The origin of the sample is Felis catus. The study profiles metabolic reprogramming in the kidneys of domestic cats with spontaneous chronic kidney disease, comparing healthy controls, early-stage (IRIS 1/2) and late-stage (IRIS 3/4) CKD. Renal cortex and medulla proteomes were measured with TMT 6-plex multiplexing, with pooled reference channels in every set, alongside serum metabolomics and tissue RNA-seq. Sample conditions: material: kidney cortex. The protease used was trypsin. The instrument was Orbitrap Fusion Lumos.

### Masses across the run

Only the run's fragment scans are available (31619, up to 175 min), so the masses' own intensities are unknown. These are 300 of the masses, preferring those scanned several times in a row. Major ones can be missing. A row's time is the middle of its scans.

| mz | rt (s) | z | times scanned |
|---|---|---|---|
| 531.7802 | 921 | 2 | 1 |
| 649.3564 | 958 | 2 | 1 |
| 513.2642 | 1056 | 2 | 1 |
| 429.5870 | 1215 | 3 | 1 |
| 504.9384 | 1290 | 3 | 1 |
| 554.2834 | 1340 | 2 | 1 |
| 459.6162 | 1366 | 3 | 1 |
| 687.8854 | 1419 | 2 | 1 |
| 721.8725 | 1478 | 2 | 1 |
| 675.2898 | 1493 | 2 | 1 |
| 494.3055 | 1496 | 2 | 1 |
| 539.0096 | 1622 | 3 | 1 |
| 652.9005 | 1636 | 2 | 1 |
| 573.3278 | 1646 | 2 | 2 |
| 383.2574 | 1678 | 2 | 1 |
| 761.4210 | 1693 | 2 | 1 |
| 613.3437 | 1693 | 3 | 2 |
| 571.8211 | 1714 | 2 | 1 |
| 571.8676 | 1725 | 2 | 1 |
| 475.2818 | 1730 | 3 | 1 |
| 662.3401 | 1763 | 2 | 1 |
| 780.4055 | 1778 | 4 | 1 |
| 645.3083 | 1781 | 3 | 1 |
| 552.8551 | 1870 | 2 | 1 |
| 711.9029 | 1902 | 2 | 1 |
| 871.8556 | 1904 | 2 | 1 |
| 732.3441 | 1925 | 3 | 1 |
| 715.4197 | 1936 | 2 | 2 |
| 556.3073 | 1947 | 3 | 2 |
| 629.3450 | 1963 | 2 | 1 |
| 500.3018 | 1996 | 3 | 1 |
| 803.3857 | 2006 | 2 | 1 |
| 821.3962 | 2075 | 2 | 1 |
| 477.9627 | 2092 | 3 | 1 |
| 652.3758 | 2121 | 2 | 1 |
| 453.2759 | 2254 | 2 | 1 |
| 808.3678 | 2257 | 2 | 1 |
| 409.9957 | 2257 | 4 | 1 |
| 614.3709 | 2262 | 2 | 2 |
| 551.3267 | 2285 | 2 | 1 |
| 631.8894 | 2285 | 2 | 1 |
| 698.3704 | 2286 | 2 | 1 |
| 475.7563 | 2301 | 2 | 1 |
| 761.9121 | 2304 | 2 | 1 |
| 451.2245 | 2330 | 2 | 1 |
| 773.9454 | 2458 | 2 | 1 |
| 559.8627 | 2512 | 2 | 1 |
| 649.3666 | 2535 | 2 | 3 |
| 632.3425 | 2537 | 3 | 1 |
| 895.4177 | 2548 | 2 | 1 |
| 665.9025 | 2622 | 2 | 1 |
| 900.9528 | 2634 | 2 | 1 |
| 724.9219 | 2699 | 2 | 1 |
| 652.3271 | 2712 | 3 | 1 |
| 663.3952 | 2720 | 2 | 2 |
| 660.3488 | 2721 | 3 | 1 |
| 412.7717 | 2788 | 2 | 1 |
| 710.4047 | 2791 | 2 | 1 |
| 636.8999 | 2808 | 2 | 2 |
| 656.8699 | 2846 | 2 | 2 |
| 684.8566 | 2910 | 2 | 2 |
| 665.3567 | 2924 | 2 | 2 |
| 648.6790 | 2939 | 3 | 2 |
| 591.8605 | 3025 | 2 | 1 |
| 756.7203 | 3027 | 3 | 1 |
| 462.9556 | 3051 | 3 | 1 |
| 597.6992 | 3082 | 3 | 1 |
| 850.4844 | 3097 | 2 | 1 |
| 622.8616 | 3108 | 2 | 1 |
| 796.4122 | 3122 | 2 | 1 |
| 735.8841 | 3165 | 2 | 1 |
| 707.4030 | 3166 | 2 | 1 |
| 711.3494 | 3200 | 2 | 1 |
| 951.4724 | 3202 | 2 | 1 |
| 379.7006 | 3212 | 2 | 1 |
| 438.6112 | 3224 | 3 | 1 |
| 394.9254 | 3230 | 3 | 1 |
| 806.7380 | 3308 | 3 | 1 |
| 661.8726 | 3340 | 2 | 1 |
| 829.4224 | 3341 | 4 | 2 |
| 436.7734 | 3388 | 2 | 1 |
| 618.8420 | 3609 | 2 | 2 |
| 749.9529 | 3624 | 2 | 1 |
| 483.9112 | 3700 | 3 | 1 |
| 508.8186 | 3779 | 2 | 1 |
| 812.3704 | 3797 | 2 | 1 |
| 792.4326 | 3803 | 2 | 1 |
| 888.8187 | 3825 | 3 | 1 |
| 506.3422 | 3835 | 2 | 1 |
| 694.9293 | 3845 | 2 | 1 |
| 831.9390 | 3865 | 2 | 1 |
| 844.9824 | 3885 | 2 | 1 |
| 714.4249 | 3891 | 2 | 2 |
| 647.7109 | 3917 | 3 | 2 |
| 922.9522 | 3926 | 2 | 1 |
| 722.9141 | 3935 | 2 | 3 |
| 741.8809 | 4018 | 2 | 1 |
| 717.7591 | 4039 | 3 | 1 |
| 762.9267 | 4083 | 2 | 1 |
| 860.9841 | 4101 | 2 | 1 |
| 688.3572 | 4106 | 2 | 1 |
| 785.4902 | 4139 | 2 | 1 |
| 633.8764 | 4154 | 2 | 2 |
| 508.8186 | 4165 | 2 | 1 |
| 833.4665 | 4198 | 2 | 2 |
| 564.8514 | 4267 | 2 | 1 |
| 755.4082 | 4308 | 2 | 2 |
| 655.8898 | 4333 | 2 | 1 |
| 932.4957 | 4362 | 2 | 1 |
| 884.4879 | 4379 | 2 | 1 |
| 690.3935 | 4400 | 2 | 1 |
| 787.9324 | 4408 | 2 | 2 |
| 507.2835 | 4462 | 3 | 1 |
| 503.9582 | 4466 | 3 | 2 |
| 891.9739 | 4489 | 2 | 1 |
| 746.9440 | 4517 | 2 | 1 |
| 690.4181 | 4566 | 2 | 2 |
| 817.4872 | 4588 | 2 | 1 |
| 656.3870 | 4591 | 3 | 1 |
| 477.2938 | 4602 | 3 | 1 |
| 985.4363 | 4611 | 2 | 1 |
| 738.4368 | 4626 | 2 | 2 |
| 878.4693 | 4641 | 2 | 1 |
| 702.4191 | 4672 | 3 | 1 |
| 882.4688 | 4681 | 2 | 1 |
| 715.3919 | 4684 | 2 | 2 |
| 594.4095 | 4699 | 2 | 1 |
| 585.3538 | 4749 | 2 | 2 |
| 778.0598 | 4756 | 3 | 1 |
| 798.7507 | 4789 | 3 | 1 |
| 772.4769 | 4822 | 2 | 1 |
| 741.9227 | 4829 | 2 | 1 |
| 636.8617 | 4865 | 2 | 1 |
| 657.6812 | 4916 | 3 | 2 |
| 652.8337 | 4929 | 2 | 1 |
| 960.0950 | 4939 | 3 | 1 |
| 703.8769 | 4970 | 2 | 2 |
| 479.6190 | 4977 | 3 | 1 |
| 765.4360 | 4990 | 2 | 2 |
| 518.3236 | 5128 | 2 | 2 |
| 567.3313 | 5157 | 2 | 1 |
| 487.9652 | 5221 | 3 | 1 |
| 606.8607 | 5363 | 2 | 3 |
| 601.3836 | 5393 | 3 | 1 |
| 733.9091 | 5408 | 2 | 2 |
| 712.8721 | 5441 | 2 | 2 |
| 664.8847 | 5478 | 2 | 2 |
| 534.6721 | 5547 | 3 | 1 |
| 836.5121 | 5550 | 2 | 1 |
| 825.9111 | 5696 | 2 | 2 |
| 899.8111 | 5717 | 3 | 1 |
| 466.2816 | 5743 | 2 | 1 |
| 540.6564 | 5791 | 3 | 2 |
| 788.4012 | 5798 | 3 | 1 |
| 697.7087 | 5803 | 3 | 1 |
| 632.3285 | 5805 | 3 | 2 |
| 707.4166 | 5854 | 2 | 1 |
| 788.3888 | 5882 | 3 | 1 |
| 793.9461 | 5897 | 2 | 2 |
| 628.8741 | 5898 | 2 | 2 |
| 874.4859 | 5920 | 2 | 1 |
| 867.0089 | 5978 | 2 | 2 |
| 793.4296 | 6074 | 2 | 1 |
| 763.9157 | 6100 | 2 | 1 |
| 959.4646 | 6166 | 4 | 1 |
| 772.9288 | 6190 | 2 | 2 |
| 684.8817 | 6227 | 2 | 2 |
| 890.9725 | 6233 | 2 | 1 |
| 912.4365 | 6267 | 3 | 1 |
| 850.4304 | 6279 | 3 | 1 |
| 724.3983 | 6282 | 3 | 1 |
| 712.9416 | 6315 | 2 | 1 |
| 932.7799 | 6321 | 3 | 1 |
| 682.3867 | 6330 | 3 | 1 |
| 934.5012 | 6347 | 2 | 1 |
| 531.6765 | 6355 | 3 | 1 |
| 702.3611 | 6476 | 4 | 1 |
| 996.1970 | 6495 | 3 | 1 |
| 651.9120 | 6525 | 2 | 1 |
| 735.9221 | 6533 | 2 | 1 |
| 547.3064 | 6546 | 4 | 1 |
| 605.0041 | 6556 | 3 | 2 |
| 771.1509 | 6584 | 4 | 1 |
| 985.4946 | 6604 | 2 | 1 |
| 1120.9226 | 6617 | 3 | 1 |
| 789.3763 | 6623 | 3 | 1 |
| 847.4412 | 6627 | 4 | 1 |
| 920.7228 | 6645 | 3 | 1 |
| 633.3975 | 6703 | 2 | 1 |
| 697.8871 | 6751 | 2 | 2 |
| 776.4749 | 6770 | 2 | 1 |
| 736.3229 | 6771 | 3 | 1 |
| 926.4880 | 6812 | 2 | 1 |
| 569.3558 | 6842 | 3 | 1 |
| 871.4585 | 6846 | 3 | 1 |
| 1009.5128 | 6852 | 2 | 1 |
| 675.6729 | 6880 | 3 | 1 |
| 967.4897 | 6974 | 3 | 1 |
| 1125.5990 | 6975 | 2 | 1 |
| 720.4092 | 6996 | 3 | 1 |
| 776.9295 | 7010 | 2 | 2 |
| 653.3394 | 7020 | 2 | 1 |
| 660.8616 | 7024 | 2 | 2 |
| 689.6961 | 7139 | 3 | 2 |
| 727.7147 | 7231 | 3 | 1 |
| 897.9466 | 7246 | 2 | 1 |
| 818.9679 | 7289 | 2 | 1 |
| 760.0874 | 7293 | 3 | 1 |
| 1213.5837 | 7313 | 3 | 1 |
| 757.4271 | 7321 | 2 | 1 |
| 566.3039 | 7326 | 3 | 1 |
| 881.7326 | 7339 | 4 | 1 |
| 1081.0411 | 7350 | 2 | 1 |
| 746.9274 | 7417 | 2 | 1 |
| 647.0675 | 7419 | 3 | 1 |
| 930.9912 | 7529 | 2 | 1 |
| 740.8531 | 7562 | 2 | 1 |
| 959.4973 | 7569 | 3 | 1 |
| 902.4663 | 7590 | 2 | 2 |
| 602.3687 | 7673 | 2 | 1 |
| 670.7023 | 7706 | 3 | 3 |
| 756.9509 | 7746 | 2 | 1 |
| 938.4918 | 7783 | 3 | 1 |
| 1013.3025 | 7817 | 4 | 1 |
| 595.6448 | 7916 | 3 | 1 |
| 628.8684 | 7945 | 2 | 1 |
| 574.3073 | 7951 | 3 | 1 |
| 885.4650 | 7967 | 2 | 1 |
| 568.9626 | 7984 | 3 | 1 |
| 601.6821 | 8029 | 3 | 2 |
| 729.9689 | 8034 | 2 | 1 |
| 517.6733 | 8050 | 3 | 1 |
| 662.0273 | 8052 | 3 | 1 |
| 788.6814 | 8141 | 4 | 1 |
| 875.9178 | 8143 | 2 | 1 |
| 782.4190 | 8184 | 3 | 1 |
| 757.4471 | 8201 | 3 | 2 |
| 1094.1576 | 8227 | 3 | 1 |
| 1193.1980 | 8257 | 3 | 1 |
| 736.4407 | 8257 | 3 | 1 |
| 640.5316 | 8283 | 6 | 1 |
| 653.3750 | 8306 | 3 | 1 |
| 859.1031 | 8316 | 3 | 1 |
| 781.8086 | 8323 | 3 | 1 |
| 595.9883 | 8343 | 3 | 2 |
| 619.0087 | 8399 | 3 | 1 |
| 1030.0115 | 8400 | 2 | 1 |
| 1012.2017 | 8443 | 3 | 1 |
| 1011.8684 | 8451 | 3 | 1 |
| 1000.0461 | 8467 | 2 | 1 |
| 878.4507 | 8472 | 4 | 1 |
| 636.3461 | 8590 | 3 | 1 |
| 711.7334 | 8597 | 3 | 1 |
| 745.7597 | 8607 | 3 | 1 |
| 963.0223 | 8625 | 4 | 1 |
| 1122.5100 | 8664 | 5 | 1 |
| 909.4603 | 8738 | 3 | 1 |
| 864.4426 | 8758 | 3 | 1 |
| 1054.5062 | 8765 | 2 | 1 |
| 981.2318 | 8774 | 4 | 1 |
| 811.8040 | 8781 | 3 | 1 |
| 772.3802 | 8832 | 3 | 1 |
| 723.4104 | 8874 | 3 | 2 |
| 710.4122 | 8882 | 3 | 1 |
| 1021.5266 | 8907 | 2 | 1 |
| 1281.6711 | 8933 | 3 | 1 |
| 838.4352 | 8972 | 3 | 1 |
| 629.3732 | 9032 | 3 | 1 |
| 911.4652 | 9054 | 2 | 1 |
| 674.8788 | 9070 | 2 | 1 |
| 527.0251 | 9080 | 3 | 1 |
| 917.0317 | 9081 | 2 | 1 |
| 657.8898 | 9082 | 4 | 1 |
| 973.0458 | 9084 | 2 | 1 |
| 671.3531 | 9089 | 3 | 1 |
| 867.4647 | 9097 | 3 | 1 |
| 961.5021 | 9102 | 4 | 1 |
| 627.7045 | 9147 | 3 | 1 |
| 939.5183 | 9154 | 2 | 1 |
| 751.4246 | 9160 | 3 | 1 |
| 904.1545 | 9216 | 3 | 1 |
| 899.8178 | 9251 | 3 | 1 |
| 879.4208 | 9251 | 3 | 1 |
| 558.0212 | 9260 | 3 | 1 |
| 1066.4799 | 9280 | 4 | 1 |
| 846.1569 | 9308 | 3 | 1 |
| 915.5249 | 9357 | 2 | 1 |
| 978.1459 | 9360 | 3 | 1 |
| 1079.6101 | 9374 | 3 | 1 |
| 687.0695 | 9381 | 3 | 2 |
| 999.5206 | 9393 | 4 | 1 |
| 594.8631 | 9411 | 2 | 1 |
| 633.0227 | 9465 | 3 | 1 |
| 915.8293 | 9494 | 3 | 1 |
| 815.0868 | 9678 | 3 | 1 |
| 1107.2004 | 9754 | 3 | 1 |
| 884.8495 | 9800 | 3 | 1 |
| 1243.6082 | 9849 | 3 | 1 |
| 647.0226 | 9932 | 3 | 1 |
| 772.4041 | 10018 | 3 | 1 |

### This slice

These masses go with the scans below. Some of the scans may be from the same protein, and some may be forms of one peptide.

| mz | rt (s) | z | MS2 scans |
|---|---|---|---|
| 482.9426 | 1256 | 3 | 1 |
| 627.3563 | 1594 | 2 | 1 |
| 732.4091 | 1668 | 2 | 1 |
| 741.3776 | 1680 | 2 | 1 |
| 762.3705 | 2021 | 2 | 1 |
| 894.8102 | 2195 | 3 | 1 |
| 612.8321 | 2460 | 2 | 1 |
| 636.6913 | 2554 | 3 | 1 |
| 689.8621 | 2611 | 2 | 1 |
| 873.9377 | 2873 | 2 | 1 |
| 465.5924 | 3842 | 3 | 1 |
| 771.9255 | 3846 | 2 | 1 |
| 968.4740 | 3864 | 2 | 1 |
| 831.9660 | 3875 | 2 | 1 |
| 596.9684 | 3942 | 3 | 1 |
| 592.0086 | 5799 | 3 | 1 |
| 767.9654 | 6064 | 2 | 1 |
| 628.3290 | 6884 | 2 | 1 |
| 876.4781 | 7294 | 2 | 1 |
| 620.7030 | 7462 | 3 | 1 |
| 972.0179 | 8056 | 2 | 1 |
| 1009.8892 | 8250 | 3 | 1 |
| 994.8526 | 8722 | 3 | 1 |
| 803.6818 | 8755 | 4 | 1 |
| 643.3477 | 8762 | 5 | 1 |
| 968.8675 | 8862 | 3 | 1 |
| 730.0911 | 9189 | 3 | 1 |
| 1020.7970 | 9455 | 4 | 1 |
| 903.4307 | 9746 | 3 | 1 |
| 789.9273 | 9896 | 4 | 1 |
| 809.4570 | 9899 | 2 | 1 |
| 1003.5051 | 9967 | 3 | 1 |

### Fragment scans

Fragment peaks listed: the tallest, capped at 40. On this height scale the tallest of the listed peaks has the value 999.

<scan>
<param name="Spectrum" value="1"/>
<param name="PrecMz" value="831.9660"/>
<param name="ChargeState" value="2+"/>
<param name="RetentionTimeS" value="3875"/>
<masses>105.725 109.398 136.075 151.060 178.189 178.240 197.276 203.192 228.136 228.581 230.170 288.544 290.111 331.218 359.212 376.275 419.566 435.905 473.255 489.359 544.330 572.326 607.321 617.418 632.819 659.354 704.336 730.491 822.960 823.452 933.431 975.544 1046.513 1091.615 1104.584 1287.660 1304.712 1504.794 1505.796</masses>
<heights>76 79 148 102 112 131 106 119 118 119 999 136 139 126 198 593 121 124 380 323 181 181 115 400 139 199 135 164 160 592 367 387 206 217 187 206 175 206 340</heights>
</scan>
Proposed peptide: [TMT6plex]-ENVSNC[Carbamidomethyl]IQLK[TMT6plex]
Confidence in the match: 0.99
Fragment assignments: 230.170 is tag ion, 331.218 is a1, 359.212 is b1, 376.275 is y1, 473.255 is b2, 489.359 is y2, 544.330 is a3, 572.326 is b3, 617.418 is y3, 659.354 is b4, 730.491 is y4, 822.960 is p-H2O++, 823.452 is p-NH3++, 933.431 is b6, 1046.513 is b7, 1091.615 is y7, 1287.660 is b9, 1304.712 is y9

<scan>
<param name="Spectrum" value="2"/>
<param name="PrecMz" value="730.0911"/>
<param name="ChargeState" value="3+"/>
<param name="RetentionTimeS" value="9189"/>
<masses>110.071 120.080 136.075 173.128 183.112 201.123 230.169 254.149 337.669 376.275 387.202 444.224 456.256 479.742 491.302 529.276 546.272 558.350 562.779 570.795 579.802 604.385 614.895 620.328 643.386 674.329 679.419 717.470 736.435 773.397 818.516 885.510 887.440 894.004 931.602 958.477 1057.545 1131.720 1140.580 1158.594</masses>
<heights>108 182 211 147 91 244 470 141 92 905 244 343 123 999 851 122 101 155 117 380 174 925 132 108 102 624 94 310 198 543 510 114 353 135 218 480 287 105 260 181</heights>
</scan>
Proposed peptide: [TMT6plex]-DNSQVNAVTVLTLLDK[TMT6plex]
Confidence in the match: 0.99
Fragment assignments: 173.128 is int VT-CO, 183.112 is int VT-H2O, 201.123 is int VT, 230.169 is tag ion, 376.275 is y1, 491.302 is y2, 546.272 is b3, 604.385 is y3, 674.329 is b4, 717.470 is y4, 773.397 is b5, 818.516 is y5, 887.440 is b6, 931.602 is y6, 958.477 is b7, 1057.545 is b8, 1131.720 is y8, 1140.580 is b9-H2O, 1158.594 is b9

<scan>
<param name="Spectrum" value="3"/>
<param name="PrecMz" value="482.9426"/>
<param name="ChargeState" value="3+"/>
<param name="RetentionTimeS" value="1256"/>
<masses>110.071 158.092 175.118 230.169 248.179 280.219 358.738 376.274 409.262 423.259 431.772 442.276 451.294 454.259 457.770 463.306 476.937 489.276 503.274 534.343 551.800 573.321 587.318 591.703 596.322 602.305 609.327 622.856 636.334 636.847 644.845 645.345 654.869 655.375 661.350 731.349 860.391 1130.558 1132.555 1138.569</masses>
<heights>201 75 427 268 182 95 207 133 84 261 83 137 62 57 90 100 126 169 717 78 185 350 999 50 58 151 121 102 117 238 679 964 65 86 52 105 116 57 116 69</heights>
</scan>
Proposed peptide: [TMT6plex]-K[TMT6plex]EEC[Carbamidomethyl]PAVR
Confidence in the match: 0.99
Fragment assignments: 158.092 is y1-NH3, 175.118 is y1, 230.169 is tag ion, 358.738 is b2++, 423.259 is b3++, 442.276 is y4, 476.937 is p-H2O+++, 503.274 is b4++, 551.800 is b5++, 587.318 is b6++, 602.305 is y5, 636.847 is b7++, 731.349 is y6, 860.391 is y7

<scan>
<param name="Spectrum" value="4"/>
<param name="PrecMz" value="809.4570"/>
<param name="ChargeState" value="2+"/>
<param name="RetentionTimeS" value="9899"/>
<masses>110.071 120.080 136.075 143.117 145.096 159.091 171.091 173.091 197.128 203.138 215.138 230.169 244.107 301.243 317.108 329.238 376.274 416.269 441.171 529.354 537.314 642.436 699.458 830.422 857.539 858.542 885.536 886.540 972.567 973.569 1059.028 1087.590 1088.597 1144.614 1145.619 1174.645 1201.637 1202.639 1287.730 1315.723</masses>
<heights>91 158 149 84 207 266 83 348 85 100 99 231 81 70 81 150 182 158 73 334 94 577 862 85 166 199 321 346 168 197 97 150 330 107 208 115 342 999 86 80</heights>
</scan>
Proposed peptide: [TMT6plex]-VSLLGWSDGGITAL
Confidence in the match: 0.99
Fragment assignments: 145.096 is int TA-CO, 159.091 is immonium W, 173.091 is int TA, 197.128 is int IT-H2O, 203.138 is y2, 215.138 is int IT, 230.169 is tag ion, 244.107 is int GW, 301.243 is a1, 317.108 is int SDGG, 329.238 is b1, 416.269 is b2, 529.354 is b3, 642.436 is b4, 699.458 is b5, 857.539 is a6, 885.536 is b6, 886.540 is b6 iso1, 972.567 is b7, 973.569 is b7 iso1, 1087.590 is b8, 1144.614 is b9, 1201.637 is b10, 1202.639 is y12

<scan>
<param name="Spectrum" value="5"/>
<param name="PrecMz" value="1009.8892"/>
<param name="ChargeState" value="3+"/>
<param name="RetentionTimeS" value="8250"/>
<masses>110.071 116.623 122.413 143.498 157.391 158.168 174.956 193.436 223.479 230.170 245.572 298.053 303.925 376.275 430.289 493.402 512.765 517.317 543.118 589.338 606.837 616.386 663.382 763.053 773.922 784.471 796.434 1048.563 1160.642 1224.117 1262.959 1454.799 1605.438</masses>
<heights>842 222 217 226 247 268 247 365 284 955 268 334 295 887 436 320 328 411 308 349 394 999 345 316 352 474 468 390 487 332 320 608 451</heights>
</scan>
Proposed peptide: [TMT6plex]-ISSVPAISNNLEHLYLNNNSIEK[TMT6plex]
Confidence in the match: 0.90
Fragment assignments: 110.071 is immonium H, 230.170 is tag ion, 376.275 is y1, 430.289 is b2, 517.317 is b3, 616.386 is b4, 784.471 is b6, 796.434 is b13++, 1160.642 is y8, 1454.799 is b12

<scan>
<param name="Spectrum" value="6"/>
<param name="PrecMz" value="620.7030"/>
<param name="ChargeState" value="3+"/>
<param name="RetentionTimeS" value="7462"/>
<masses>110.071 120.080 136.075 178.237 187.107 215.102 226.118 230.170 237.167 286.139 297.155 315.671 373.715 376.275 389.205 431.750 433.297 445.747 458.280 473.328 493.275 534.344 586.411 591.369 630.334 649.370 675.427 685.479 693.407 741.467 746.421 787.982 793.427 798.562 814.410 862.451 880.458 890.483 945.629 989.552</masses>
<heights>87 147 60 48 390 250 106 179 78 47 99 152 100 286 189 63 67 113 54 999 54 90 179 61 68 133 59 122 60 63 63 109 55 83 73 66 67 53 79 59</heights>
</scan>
Proposed peptide: DVAPQAPVHFLVIPK[TMT6plex]
Confidence in the match: 0.99
Fragment assignments: 110.071 is immonium H, 120.080 is immonium F, 187.107 is a2, 215.102 is b2, 226.118 is int PQ, 230.170 is tag ion, 237.167 is y2++, 286.139 is b3, 297.155 is int APQ, 376.275 is y1, 473.328 is y2, 493.275 is int PQAPV, 586.411 is y3, 630.334 is int PQAPVH, 675.427 is y10++, 685.479 is y4, 693.407 is int PVHFLV, 787.982 is y12++, 798.562 is y5, 945.629 is y6

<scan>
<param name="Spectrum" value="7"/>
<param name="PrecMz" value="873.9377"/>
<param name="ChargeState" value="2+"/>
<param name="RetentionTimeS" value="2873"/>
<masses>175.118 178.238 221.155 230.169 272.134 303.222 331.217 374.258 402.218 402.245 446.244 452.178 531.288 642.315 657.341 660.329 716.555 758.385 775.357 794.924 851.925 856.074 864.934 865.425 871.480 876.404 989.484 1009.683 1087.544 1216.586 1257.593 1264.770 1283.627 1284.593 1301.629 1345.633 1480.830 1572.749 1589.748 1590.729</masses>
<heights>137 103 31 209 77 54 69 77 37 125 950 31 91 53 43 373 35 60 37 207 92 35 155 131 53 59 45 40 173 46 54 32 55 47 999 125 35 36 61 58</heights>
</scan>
Proposed peptide: [TMT6plex]-TDPNTLTDEEINR
Confidence in the match: 0.99
Fragment assignments: 175.118 is y1, 230.169 is tag ion, 272.134 is y2-NH3, 303.222 is a1, 331.217 is b1, 402.245 is y3, 446.244 is b2, 531.288 is y4, 642.315 is y5-H2O, 657.341 is b4, 660.329 is y5, 758.385 is b5, 775.357 is y6, 864.934 is p-H2O++, 865.425 is p-NH3++, 876.404 is y7, 989.484 is y8, 1087.544 is b8, 1216.586 is b9, 1283.627 is y11-H2O, 1284.593 is y11-NH3, 1301.629 is y11, 1345.633 is b10, 1572.749 is b12

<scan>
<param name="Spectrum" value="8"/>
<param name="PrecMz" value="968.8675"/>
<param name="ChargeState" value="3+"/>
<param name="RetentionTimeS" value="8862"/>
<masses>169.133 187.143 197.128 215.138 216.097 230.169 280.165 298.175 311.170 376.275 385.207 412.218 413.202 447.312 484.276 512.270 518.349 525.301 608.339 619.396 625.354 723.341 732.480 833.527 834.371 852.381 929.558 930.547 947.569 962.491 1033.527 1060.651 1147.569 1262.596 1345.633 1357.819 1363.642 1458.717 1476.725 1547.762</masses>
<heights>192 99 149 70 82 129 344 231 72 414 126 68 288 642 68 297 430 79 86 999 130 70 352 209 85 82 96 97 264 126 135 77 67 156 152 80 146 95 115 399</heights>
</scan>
Proposed peptide: unknown

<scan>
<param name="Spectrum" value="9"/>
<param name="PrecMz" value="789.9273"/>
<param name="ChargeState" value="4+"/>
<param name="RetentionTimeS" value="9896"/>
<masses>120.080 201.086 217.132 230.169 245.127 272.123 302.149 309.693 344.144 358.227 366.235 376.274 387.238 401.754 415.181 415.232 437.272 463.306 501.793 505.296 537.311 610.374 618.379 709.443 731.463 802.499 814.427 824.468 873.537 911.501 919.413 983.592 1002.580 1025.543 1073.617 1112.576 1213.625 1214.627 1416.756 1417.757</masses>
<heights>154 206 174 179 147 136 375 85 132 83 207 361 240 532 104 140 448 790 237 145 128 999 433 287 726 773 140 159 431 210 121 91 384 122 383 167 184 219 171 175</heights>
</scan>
Proposed peptide: [TMT6plex]-QFLLAAEAIDDIPFGITSNSDVFSK[TMT6plex]
Confidence in the match: 0.99
Fragment assignments: 120.080 is immonium F, 201.086 is int AE, 217.132 is int PF-CO, 230.169 is tag ion, 245.127 is int PF, 272.123 is int AAE, 302.149 is int PFG, 344.144 is int IDD, 358.227 is b1, 376.274 is y1, 415.181 is int AIDD, 415.232 is int IPFG, 463.306 is y2, 505.296 is b2, 610.374 is y3, 618.379 is b3, 709.443 is y4, 731.463 is b4, 802.499 is b5, 814.427 is y13++, 824.468 is y5, 873.537 is b6, 911.501 is y6, 1002.580 is b7, 1025.543 is y7, 1073.617 is b8, 1112.576 is y8, 1213.625 is y9, 1214.627 is y9 iso1, 1416.756 is b11, 1417.757 is b11 iso1

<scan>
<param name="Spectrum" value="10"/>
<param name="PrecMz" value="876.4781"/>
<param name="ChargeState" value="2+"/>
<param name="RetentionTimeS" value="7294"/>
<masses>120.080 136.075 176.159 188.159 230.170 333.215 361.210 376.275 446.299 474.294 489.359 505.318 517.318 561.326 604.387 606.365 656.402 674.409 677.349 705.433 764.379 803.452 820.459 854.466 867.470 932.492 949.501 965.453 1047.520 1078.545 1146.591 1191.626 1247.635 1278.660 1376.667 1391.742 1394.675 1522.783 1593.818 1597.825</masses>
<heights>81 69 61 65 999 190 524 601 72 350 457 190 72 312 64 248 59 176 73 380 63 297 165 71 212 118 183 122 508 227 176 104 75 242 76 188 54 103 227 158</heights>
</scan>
Proposed peptide: [TMT6plex]-MLSLEEDVTEK[TMT6plex]
Confidence in the match: 0.99
Fragment assignments: 230.170 is tag ion, 333.215 is a1, 361.210 is b1, 376.275 is y1, 446.299 is a2, 474.294 is b2, 505.318 is y2, 561.326 is b3, 606.365 is y3, 656.402 is b4-H2O, 674.409 is b4, 705.433 is y4, 803.452 is b5, 820.459 is y5, 867.470 is p-H2O++, 932.492 is b6, 949.501 is y6, 1047.520 is b7, 1078.545 is y7, 1146.591 is b8, 1191.626 is y8, 1247.635 is b9, 1278.660 is y9, 1376.667 is b10, 1391.742 is y10

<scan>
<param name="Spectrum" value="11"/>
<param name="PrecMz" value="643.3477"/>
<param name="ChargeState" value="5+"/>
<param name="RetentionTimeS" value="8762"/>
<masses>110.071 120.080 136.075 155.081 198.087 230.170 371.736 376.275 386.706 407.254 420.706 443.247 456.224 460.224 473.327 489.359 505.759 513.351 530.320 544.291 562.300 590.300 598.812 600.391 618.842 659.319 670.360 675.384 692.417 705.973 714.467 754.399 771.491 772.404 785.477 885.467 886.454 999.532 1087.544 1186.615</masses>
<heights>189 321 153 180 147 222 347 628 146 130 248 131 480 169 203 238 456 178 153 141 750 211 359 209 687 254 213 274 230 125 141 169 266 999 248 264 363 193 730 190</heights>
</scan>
Proposed peptide: [TMT6plex]-TGEGEHAVLLLPGMLGSGETDFGPQIK[TMT6plex] isolated at M+1
Confidence in the match: 0.90
Fragment assignments: 110.071 is immonium H, 120.080 is immonium F, 155.081 is int PG, 230.170 is tag ion, 376.275 is y1, 420.706 is b6++, 456.224 is b7++, 489.359 is y2, 505.759 is b8++, 562.300 is b9++, 600.391 is y3-NH3, 618.842 is b10++, 675.384 is b11++, 714.467 is y4, 771.491 is y5

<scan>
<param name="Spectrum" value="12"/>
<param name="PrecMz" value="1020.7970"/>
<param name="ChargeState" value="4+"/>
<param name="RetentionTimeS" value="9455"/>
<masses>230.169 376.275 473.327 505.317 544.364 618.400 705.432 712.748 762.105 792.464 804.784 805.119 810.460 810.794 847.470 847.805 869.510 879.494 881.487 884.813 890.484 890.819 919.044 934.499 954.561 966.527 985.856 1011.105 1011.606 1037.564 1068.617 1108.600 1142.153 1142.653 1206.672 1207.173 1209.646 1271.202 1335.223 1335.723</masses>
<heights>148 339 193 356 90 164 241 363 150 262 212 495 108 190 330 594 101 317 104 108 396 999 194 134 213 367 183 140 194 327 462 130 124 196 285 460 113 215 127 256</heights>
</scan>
Proposed peptide: [TMT6plex]-DIK[TMT6plex]EK[TMT6plex]LC[Carbamidomethyl]YVALDFEQEMATAASSSSLEK[TMT6plex]
Confidence in the match: 0.99
Fragment assignments: 230.169 is tag ion, 376.275 is y1, 505.317 is y2, 618.400 is y3, 705.432 is y4, 712.748 is b12+++, 792.464 is y5, 804.784 is b14+++, 805.119 is b14+++ iso1, 847.470 is b15+++, 847.805 is b15+++ iso1, 869.510 is b8++, 879.494 is y6, 890.484 is b16+++, 890.819 is b16+++ iso1, 919.044 is b9++, 954.561 is b10++, 966.527 is y7, 1011.105 is b11++, 1011.606 is b11++ iso1, 1037.564 is y8, 1068.617 is b12++, 1108.600 is y9, 1142.153 is b13++, 1142.653 is b13++ iso1, 1206.672 is b14++, 1207.173 is b14++ iso1, 1209.646 is y10, 1335.223 is b16++, 1335.723 is b16++ iso1

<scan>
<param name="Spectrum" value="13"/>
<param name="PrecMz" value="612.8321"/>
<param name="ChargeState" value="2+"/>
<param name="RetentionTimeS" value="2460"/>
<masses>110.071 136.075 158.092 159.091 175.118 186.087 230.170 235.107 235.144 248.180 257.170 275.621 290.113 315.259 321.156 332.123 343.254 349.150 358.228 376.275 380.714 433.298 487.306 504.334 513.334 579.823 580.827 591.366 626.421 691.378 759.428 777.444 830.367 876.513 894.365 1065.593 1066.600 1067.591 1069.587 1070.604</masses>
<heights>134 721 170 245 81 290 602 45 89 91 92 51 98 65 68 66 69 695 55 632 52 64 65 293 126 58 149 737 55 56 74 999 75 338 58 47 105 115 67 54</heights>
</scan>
Proposed peptide: NAYVWSQK[TMT6plex]
Confidence in the match: 0.99
Fragment assignments: 136.075 is immonium Y, 158.092 is a2, 159.091 is immonium W, 186.087 is b2, 230.170 is tag ion, 235.107 is int AY, 321.156 is a3, 332.123 is b3-NH3, 349.150 is b3, 376.275 is y1, 380.714 is y4-NH3++, 487.306 is y2-NH3, 504.334 is y2, 591.366 is y3, 759.428 is y4-H2O, 777.444 is y4, 876.513 is y5

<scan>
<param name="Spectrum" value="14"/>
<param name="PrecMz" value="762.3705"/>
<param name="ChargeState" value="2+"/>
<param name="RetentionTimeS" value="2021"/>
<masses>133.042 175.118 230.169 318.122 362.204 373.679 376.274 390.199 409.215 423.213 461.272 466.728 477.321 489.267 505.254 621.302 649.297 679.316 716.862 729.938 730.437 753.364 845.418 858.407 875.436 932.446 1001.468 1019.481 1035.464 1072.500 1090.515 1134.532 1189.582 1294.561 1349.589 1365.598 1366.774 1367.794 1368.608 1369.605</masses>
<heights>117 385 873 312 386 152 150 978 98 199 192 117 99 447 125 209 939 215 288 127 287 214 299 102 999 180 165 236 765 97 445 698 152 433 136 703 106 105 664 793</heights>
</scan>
Proposed peptide: [TMT6plex]-C[Carbamidomethyl]VC[Carbamidomethyl]PVSSAVC[Carbamidomethyl]R
Confidence in the match: 0.99
Fragment assignments: 133.042 is immonium C(cam), 175.118 is y1, 230.169 is tag ion, 318.122 is y2-NH3, 362.204 is a1, 390.199 is b1, 461.272 is a2, 489.267 is b2, 505.254 is y4, 621.302 is a3, 649.297 is b3, 679.316 is y6, 753.364 is p-H2O++, 845.418 is b5, 858.407 is y8-NH3, 875.436 is y8, 932.446 is b6, 1001.468 is b7-H2O, 1019.481 is b7, 1035.464 is y9, 1072.500 is b8-H2O, 1090.515 is b8, 1134.532 is y10, 1189.582 is b9

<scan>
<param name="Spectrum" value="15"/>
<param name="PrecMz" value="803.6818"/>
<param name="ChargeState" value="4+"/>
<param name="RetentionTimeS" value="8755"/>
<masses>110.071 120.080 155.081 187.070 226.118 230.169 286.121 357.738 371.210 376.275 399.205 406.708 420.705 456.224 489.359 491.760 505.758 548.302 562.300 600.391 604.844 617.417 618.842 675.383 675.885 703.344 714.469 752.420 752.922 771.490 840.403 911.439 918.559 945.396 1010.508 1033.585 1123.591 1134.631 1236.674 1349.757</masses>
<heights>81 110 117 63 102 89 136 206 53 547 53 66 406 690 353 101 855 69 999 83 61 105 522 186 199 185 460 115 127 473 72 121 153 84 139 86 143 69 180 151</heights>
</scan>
Proposed peptide: [TMT6plex]-TGEGEHAVLLLPGMLGSGETDFGPQIK[TMT6plex]
Confidence in the match: 0.99
Fragment assignments: 110.071 is immonium H, 120.080 is immonium F, 155.081 is int PG, 187.070 is int GE, 226.118 is int PQ, 230.169 is tag ion, 286.121 is int PGM, 357.738 is y4++, 376.275 is y1, 399.205 is int LPGM, 420.705 is b6++, 456.224 is b7++, 489.359 is y2, 505.758 is b8++, 562.300 is b9++, 600.391 is y3-NH3, 617.417 is y3, 618.842 is b10++, 675.383 is b11++, 675.885 is b11++ iso1, 703.344 is b5, 714.469 is y4, 752.420 is b13++, 752.922 is b13++ iso1, 771.490 is y5, 840.403 is b6, 911.439 is b7, 918.559 is y6, 1010.508 is b8, 1033.585 is y7, 1123.591 is b9, 1134.631 is y8, 1236.674 is b10, 1349.757 is b11

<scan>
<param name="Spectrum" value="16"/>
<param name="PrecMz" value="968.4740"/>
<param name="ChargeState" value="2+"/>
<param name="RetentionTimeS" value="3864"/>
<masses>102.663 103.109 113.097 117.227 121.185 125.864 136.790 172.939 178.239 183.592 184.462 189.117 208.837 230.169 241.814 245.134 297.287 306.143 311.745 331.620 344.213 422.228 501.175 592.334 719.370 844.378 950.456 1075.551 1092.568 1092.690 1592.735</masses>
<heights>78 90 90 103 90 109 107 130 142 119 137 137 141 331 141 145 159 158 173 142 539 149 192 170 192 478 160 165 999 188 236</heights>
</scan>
Proposed peptide: [TMT6plex]-NPC[Carbamidomethyl]QDPYILTSENR
Confidence in the match: 0.60
Next best: other, 0.40
Fragment assignments: 230.169 is tag ion, 344.213 is b1, 501.175 is int PC[Carbamidomethyl]QD, 719.370 is y6, 844.378 is b5, 1092.568 is y9, 1592.735 is y13

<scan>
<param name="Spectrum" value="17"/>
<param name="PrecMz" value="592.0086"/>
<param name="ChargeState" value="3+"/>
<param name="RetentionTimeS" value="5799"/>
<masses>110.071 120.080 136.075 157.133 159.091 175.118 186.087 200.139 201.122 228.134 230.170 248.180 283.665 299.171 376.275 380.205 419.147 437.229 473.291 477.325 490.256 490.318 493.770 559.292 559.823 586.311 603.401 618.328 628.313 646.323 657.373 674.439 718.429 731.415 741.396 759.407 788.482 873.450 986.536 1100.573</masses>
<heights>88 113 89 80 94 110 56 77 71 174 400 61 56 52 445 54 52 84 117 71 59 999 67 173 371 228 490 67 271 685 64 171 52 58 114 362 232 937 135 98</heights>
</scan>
Proposed peptide: [TMT6plex]-EEASINLNAINK[TMT6plex]
Confidence in the match: 0.99
Fragment assignments: 186.087 is int NA, 200.139 is int IN-CO, 201.122 is int SI, 228.134 is int IN, 230.170 is tag ion, 299.171 is int LNA, 376.275 is y1, 473.291 is y2-NH3, 490.318 is y2, 559.292 is b3, 603.401 is y3, 618.328 is a4, 628.313 is b4-H2O, 646.323 is b4, 674.439 is y4, 731.415 is a5, 741.396 is b5-H2O, 759.407 is b5, 788.482 is y5, 873.450 is b6, 986.536 is b7, 1100.573 is b8

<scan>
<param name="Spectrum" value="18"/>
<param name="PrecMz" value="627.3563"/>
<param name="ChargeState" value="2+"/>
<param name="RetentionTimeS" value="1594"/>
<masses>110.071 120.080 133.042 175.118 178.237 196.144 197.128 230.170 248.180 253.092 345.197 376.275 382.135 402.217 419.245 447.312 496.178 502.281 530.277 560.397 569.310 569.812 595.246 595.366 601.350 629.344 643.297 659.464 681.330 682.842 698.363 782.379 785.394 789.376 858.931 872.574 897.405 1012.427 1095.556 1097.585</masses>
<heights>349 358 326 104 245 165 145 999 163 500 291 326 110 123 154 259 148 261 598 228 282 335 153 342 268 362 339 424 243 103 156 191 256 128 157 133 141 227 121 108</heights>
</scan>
Proposed peptide: DHENVVIAK[TMT6plex]
Confidence in the match: 0.99
Fragment assignments: 110.071 is immonium H, 230.170 is tag ion, 253.092 is b2, 376.275 is y1, 382.135 is b3, 447.312 is y2, 496.178 is b4, 560.397 is y3, 595.246 is b5, 659.464 is y4, 872.574 is y6

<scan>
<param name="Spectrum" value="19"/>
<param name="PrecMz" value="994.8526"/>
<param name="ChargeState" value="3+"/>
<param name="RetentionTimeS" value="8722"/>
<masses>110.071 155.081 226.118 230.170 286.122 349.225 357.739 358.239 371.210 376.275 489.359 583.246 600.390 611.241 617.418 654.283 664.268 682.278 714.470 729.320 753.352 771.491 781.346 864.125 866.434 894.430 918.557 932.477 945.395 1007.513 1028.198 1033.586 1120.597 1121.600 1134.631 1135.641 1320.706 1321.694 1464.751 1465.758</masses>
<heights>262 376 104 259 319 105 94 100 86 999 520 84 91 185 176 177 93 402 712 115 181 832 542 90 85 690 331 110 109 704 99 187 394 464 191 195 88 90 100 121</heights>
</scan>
Against scan 15, this peptide measures about 229.16 Da lighter. The peaks in common include scan 15's y2, y3, y4, y4++, y5, y6, y7 and y8. Shifted by that mass: that scan's b6 to 611.241, b7 to 682.278, b8 to 781.346, b9 to 894.430, b10 to 1007.513.
Proposed peptide: TGEGEHAVLLLPGMLGSGETDFGPQIK[TMT6plex]
Confidence in the match: 0.99
Fragment assignments: 110.071 is immonium H, 155.081 is int PG, 226.118 is int PQ, 230.170 is tag ion, 286.122 is int PGM, 349.225 is y4-NH3++, 357.739 is y4++, 376.275 is y1, 489.359 is y2, 583.246 is a6, 600.390 is y3-NH3, 611.241 is b6, 617.418 is y3, 654.283 is a7, 664.268 is b7-H2O, 682.278 is b7, 714.470 is y4, 753.352 is a8, 771.491 is y5, 781.346 is b8, 866.434 is a9, 894.430 is b9, 918.557 is y6, 1007.513 is b10, 1033.586 is y7, 1120.597 is b11, 1121.600 is b11 iso1, 1134.631 is y8, 1135.641 is y8 iso1, 1320.706 is y10, 1464.751 is y12, 1465.758 is y12 iso1

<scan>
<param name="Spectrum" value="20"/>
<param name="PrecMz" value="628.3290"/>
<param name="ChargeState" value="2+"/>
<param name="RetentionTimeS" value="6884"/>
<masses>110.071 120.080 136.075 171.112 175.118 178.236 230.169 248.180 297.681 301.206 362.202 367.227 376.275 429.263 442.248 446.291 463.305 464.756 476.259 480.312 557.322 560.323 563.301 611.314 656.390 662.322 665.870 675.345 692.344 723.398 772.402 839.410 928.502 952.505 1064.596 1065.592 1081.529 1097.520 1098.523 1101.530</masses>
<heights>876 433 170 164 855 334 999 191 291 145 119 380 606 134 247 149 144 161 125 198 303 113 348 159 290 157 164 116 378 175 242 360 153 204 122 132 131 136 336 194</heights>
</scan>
Proposed peptide: [TMT6plex]-AFDEFLER
Confidence in the match: 0.99
Fragment assignments: 120.080 is immonium F, 175.118 is y1, 230.169 is tag ion, 301.206 is b1, 563.301 is b3, 675.345 is y5-H2O, 692.344 is b4, 839.410 is b5, 1081.529 is b7

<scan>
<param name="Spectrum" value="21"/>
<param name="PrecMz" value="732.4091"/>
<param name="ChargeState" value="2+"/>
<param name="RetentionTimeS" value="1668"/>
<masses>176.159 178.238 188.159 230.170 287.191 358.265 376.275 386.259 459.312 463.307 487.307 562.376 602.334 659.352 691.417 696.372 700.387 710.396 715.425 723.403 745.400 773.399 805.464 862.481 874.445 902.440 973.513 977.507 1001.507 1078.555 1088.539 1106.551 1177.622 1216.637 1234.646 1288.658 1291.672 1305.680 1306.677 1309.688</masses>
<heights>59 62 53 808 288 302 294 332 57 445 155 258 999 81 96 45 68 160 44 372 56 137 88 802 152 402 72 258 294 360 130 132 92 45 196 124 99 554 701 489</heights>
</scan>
Proposed peptide: [TMT6plex]-GVTDGNEVSK[TMT6plex]
Confidence in the match: 0.99
Fragment assignments: 230.170 is tag ion, 287.191 is b1, 358.265 is a2, 376.275 is y1, 386.259 is b2, 459.312 is a3, 463.307 is y2, 487.307 is b3, 562.376 is y3, 602.334 is b4, 659.352 is b5, 691.417 is y4, 723.403 is p-H2O++, 745.400 is a6, 773.399 is b6, 805.464 is y5, 862.481 is y6, 874.445 is a7, 902.440 is b7, 973.513 is a8, 977.507 is y7, 1001.507 is b8, 1078.555 is y8, 1088.539 is b9, 1177.622 is y9

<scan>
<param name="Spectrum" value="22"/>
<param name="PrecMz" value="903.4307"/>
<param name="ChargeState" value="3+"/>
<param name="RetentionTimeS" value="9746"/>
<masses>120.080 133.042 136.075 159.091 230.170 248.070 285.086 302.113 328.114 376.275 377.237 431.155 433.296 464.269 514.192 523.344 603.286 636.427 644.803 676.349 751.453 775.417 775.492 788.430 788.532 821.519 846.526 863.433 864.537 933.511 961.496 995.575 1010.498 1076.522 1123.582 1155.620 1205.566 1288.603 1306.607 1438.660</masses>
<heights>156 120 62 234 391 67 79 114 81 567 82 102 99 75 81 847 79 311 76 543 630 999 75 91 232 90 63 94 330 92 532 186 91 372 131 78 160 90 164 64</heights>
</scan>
Proposed peptide: [TMT6plex]-FSPDVWDETC[Carbamidomethyl]SC[Carbamidomethyl]MLDIFK[TMT6plex]
Confidence in the match: 0.99
Fragment assignments: 120.080 is immonium F, 133.042 is immonium C(cam), 159.091 is immonium W, 230.170 is tag ion, 248.070 is int C[Carbamidomethyl]S, 302.113 is int WD, 376.275 is y1, 377.237 is b1, 431.155 is int WDE, 464.269 is b2, 523.344 is y2, 636.427 is y3, 676.349 is b4, 751.453 is y4, 775.417 is b5, 846.526 is y5-H2O, 864.537 is y5, 961.496 is b6, 995.575 is y6, 1076.522 is b7, 1205.566 is b8, 1288.603 is b9-H2O, 1306.607 is b9

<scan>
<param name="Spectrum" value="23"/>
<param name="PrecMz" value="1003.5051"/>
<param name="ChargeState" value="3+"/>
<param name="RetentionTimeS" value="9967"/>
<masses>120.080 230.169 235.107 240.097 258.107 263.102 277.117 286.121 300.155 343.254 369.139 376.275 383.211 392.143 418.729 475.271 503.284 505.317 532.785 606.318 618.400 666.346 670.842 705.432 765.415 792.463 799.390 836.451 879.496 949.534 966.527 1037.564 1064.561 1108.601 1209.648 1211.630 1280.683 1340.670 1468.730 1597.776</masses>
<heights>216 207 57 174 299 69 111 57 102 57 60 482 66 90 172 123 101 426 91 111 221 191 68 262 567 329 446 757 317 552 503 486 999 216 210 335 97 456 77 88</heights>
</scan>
Against scan 12, the neutral mass is about 1071.67 Da lighter. The peaks in common include scan 12's y3, y4, y5, y6, y7, y8, y9 and y10.
Proposed peptide: [TMT6plex]-LC[Carbamidomethyl]YVALDFEQEMATAASSSSLEK[TMT6plex]
Confidence in the match: 0.99
Fragment assignments: 120.080 is immonium F, 230.169 is tag ion, 235.107 is int DF-CO, 240.097 is int EQ-H2O, 258.107 is int EQ, 263.102 is int DF, 277.117 is int FE, 300.155 is int ALD, 343.254 is b1, 376.275 is y1, 392.143 is int DFE, 503.284 is b2, 505.317 is y2, 618.400 is y3, 666.346 is b3, 705.432 is y4, 765.415 is b4, 792.463 is y5, 836.451 is b5, 879.496 is y6, 949.534 is b6, 966.527 is y7, 1037.564 is y8, 1064.561 is b7, 1108.601 is y9, 1209.648 is y10, 1211.630 is b8, 1280.683 is y11, 1340.670 is b9, 1468.730 is b10, 1597.776 is b11

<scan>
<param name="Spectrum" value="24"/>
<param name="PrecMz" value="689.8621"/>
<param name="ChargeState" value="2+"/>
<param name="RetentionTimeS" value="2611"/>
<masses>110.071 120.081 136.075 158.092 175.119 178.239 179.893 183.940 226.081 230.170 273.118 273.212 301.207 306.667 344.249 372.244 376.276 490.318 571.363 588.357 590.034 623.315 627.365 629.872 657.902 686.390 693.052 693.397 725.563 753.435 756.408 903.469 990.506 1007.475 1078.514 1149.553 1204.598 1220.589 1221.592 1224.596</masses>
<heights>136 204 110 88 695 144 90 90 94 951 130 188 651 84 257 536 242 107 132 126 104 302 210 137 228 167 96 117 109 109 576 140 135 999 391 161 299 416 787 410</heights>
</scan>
Proposed peptide: [TMT6plex]-AAPSAEFSVDR
Confidence in the match: 0.99
Fragment assignments: 120.081 is immonium F, 158.092 is y1-NH3, 175.119 is y1, 230.170 is tag ion, 273.118 is y2-NH3, 273.212 is a1, 301.207 is b1, 344.249 is a2, 372.244 is b2, 623.315 is y5, 627.365 is b5, 756.408 is b6, 903.469 is b7, 990.506 is b8, 1007.475 is y9, 1078.514 is y10, 1204.598 is b10

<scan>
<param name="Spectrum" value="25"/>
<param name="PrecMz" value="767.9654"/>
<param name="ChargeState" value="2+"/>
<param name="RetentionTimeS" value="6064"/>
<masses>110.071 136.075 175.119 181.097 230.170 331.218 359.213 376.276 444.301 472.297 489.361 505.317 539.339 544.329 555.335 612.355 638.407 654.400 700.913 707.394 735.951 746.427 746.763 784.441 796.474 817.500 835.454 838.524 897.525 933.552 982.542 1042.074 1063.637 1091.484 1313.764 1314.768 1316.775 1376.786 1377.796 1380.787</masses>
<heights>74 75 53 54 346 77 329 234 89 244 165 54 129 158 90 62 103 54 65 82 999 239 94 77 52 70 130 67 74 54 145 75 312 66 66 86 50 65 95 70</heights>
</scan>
Proposed peptide: [TMT6plex]-ELPQSIVYK[TMT6plex]
Confidence in the match: 0.99
Fragment assignments: 136.075 is immonium Y, 230.170 is tag ion, 331.218 is a1, 359.213 is b1, 376.276 is y1, 444.301 is a2, 472.297 is b2, 539.339 is y2, 638.407 is y3, 784.441 is b5, 838.524 is y5, 897.525 is b6, 1063.637 is y7

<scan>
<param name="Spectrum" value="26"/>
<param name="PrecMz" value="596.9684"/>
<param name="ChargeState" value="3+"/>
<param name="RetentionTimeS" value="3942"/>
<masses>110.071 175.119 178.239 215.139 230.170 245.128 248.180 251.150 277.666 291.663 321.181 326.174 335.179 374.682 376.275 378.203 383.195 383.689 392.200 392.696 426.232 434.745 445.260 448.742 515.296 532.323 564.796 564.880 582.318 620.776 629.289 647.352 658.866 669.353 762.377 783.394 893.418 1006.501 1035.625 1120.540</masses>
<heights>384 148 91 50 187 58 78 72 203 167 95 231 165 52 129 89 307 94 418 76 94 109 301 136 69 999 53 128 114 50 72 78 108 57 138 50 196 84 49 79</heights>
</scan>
Proposed peptide: [TMT6plex]-TNHSNIMDDPFIR
Confidence in the match: 0.99
Fragment assignments: 110.071 is immonium H, 175.119 is y1, 230.170 is tag ion, 245.128 is int PF, 291.663 is b3++, 326.174 is b4-H2O++, 335.179 is b4++, 383.195 is b5-H2O++, 383.689 is b5-NH3++, 392.200 is b5++, 445.260 is b2, 448.742 is b6++, 515.296 is y4-NH3, 532.323 is y4, 582.318 is b3, 620.776 is b9-NH3++, 629.289 is b9++, 647.352 is y5, 669.353 is b4, 762.377 is y6, 783.394 is b5, 893.418 is y7, 1006.501 is y8, 1120.540 is y9

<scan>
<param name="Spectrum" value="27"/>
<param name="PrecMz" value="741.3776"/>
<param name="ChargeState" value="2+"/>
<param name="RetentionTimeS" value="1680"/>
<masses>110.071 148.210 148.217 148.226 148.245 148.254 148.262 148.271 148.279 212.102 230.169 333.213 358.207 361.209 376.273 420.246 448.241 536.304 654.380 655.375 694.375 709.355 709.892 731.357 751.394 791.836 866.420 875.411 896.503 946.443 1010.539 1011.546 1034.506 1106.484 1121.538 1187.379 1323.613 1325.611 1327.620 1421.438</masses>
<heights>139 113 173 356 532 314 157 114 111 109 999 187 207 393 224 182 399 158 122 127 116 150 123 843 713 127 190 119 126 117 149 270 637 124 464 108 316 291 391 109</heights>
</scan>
Proposed peptide: [TMT6plex]-MSPADGSAC[Carbamidomethyl]K[TMT6plex]
Confidence in the match: 0.99
Fragment assignments: 230.169 is tag ion, 333.213 is a1, 361.209 is b1, 376.273 is y1, 420.246 is a2, 448.241 is b2, 536.304 is y2, 694.375 is y4, 731.357 is b5, 751.394 is y5, 866.420 is y6, 875.411 is b7, 946.443 is b8, 1034.506 is y8, 1106.484 is b9, 1121.538 is y9

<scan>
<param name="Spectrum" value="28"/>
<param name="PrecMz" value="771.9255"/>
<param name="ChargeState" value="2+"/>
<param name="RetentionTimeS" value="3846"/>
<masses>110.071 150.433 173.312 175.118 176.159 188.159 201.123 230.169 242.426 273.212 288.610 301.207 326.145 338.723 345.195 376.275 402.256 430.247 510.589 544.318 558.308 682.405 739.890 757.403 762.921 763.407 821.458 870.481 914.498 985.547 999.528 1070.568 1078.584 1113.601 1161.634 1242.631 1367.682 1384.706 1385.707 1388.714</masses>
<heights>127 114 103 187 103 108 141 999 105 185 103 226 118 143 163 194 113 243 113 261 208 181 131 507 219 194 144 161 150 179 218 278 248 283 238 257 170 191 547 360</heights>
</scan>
Proposed peptide: [TMT6plex]-AEQAGALEALQGR
Confidence in the match: 0.99
Fragment assignments: 175.118 is y1, 230.169 is tag ion, 273.212 is a1, 301.207 is b1, 402.256 is a2, 430.247 is b2, 544.318 is y5, 558.308 is b3, 757.403 is b6, 762.921 is p-H2O++, 763.407 is p-NH3++, 870.481 is b7, 914.498 is y9, 985.547 is y10, 999.528 is b8, 1070.568 is b9, 1113.601 is y11, 1242.631 is y12

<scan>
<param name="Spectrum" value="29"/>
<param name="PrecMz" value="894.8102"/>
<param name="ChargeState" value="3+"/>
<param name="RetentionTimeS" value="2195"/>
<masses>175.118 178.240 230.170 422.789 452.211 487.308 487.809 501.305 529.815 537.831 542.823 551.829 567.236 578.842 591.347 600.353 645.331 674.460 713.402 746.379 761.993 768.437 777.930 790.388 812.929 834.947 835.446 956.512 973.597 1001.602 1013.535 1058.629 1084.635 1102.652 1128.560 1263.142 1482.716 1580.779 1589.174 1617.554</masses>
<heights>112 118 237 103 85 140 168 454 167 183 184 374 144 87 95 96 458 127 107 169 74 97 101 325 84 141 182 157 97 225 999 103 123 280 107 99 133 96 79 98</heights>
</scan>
Proposed peptide: [TMT6plex]-SK[TMT6plex]PTETPPEQN[Deamidated]GPLTPQASSR isolated at M+1
Confidence in the match: 0.90
Fragment assignments: 175.118 is y1, 230.170 is tag ion, 452.211 is int PPEQ, 501.305 is b5++, 542.823 is b6-H2O++, 551.829 is b6++, 567.236 is int PPEQN[Deamidated], 591.347 is b7-H2O++, 600.353 is b7++, 645.331 is y6, 674.460 is b2, 713.402 is b9++, 746.379 is y7, 790.388 is y15++, 834.947 is b11++, 835.446 is b11++ iso1, 956.512 is y9, 1001.602 is b5, 1013.535 is y10, 1084.635 is b6-H2O, 1102.652 is b6, 1128.560 is y11, 1482.716 is y14

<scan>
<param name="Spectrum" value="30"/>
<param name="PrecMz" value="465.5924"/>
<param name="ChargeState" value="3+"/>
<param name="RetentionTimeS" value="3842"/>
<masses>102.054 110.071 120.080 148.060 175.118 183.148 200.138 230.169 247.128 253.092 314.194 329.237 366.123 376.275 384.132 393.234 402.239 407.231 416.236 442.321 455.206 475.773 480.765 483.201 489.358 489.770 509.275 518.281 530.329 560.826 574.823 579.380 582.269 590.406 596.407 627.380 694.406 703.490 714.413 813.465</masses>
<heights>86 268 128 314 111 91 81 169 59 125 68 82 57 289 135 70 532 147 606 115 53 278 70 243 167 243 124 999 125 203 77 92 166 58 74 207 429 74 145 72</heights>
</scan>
Proposed peptide: [TMT6plex]-VIHDHFGIVE
Confidence in the match: 0.99
Fragment assignments: 102.054 is immonium E, 110.071 is immonium H, 120.080 is immonium F, 148.060 is y1, 230.169 is tag ion, 247.128 is y2, 253.092 is int HD, 329.237 is b1, 407.231 is b5-H2O++, 416.236 is b5++, 442.321 is b2, 480.765 is b6-H2O++, 489.770 is b6++, 509.275 is b7-H2O++, 518.281 is b7++, 574.823 is b8++, 579.380 is b3, 694.406 is b4

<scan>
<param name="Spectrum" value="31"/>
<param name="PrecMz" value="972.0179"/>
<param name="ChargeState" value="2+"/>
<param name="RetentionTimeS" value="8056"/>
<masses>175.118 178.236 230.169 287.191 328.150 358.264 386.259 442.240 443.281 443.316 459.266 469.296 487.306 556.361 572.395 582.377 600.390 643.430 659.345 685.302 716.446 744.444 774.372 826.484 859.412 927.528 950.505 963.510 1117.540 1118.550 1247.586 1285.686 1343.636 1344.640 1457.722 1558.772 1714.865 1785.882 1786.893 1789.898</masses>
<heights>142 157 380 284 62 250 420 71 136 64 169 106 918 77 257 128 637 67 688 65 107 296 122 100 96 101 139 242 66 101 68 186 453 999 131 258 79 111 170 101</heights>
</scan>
Proposed peptide: [TMT6plex]-GVTLPETIEDAENLGR
Confidence in the match: 0.99
Fragment assignments: 175.118 is y1, 230.169 is tag ion, 287.191 is b1, 328.150 is int PET, 358.264 is a2, 386.259 is b2, 442.240 is y4-NH3, 459.266 is y4, 469.296 is b3-H2O, 487.306 is b3, 572.395 is a4, 582.377 is b4-H2O, 600.390 is b4, 659.345 is y6, 685.302 is int PETIED, 774.372 is y7, 826.484 is b6, 927.528 is b7, 963.510 is p-NH3++, 1117.540 is y10, 1343.636 is y12

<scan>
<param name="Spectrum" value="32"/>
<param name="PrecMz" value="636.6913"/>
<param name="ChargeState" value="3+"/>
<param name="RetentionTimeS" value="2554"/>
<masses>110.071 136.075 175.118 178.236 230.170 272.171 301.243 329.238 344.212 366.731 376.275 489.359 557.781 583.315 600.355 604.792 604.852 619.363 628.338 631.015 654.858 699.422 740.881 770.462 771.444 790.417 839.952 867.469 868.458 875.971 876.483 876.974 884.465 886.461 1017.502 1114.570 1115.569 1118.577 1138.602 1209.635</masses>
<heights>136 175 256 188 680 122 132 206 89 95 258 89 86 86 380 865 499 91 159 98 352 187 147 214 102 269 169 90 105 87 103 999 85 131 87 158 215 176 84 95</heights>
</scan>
Proposed peptide: [TMT6plex]-VVGDVAYNEAK[TMT6plex]ER
Confidence in the match: 0.99
Fragment assignments: 136.075 is immonium Y, 175.118 is y1, 230.170 is tag ion, 301.243 is a1, 329.238 is b1, 366.731 is y4++, 600.355 is b4, 631.015 is p-NH3+++, 654.858 is y9++, 699.422 is b5, 740.881 is y11++, 770.462 is b6, 790.417 is y12++, 867.469 is b12++, 1138.602 is y7, 1209.635 is y8

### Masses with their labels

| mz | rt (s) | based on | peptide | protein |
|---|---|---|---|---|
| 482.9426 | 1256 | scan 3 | [TMT6plex]-K[TMT6plex]EEC[Carbamidomethyl]PAVR | P4HB |
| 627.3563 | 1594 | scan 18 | DHENVVIAK[TMT6plex] | P4HB |
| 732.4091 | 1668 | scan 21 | [TMT6plex]-GVTDGNEVSK[TMT6plex] | SPAG8 |
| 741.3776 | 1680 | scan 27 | [TMT6plex]-MSPADGSAC[Carbamidomethyl]K[TMT6plex] | SPON1 |
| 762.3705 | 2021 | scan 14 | [TMT6plex]-C[Carbamidomethyl]VC[Carbamidomethyl]PVSSAVC[Carbamidomethyl]R | EFEMP1 |
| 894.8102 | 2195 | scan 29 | [TMT6plex]-SK[TMT6plex]PTETPPEQN[Deamidated]GPLTPQASSR isolated at M+1 | SNAP29 |
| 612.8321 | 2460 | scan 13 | NAYVWSQK[TMT6plex] | Actin-related protein 2/3 complex subunit (A0ABI7WC10) |
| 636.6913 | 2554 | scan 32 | [TMT6plex]-VVGDVAYNEAK[TMT6plex]ER | MTHFD1 |
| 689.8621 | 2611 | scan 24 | [TMT6plex]-AAPSAEFSVDR | SPON1 |
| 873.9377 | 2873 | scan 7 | [TMT6plex]-TDPNTLTDEEINR | MTHFD1 |
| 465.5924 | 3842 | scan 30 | [TMT6plex]-VIHDHFGIVE | GAPDH |
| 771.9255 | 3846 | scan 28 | [TMT6plex]-AEQAGALEALQGR | NUMA1 |
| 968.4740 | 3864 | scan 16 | [TMT6plex]-NPC[Carbamidomethyl]QDPYILTSENR (uncertain) | EFEMP1, if the peptide is right |
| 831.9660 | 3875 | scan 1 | [TMT6plex]-ENVSNC[Carbamidomethyl]IQLK[TMT6plex] | MCTS1 |
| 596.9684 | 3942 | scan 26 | [TMT6plex]-TNHSNIMDDPFIR | COPS2 |
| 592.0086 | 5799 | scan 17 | [TMT6plex]-EEASINLNAINK[TMT6plex] | ALDOA |
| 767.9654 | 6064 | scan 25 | [TMT6plex]-ELPQSIVYK[TMT6plex] | EFEMP1 |
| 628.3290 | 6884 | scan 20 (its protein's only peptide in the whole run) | [TMT6plex]-AFDEFLER | TNFAIP2 (rests on one peptide) |
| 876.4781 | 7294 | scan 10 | [TMT6plex]-MLSLEEDVTEK[TMT6plex] | SLC22A1 |
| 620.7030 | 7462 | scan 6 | DVAPQAPVHFLVIPK[TMT6plex] | SPAG8 |
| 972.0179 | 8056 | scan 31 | [TMT6plex]-GVTLPETIEDAENLGR | SLC22A1 |
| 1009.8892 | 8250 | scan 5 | [TMT6plex]-ISSVPAISNNLEHLYLNNNSIEK[TMT6plex] | PRELP |
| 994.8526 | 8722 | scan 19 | TGEGEHAVLLLPGMLGSGETDFGPQIK[TMT6plex] | BPHL |
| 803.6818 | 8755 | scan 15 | [TMT6plex]-TGEGEHAVLLLPGMLGSGETDFGPQIK[TMT6plex] | BPHL |
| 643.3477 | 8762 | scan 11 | [TMT6plex]-TGEGEHAVLLLPGMLGSGETDFGPQIK[TMT6plex] isolated at M+1 | BPHL |
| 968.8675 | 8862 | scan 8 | not assigned | - |
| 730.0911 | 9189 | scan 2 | [TMT6plex]-DNSQVNAVTVLTLLDK[TMT6plex] | CAVIN2 |
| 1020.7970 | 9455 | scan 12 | [TMT6plex]-DIK[TMT6plex]EK[TMT6plex]LC[Carbamidomethyl]YVALDFEQEMATAASSSSLEK[TMT6plex] | ACTB |
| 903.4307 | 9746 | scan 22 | [TMT6plex]-FSPDVWDETC[Carbamidomethyl]SC[Carbamidomethyl]MLDIFK[TMT6plex] | ARFGEF2 |
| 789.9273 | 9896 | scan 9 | [TMT6plex]-QFLLAAEAIDDIPFGITSNSDVFSK[TMT6plex] | P4HB |
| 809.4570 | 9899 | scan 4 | [TMT6plex]-VSLLGWSDGGITAL | BPHL |
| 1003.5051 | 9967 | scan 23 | [TMT6plex]-LC[Carbamidomethyl]YVALDFEQEMATAASSSSLEK[TMT6plex] | ACTB |

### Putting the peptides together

- Scans 3, 9 and 18: 3 peptides of Protein disulfide-isomerase (P4HB, A0ABI7YP54). These scans cover residues 173-197, 311-318 and 418-426 of its 510 residues.
- Scans 4, 11, 15 and 19: 2 peptides of AB hydrolase-1 domain-containing protein (BPHL, A0ABI7ZMW6). These scans cover residues 56-82 and 133-146 of its 291 residues.
- Scans 6 and 21: 2 peptides of HIT domain-containing protein (SPAG8, A0ABI7X428). These scans cover residues 45-54 and 92-106 of its 175 residues.
- Scans 7 and 32: 2 peptides of C-1-tetrahydrofolate synthase, cytoplasmic (MTHFD1, A0ABI8A560). These scans cover residues 252-264 and 505-517 of its 935 residues.
- Scans 10 and 31: 2 peptides of Major facilitator superfamily (MFS) profile domain-containing protein (SLC22A1, A0ABI7ZIQ9). These scans cover residues 319-329 and 518-533 of its 554 residues.
- Scans 12 and 23: 2 peptides of Actin, cytoplasmic 1 (ACTB, A0ABI7WIJ4). These scans cover residues 211-238 of its 375 residues.
- Scans 14 and 25: 2 peptides of EGF-like domain-containing protein (EFEMP1, A0ABI7VR07). These scans cover residues 388-407 of its 504 residues. Scan 16 may belong here too.
- Scans 24 and 27: 2 peptides of Spondin-1 (SPON1, A0ABI7XIF1). These scans cover residues 299-309 and 587-596 of its 807 residues.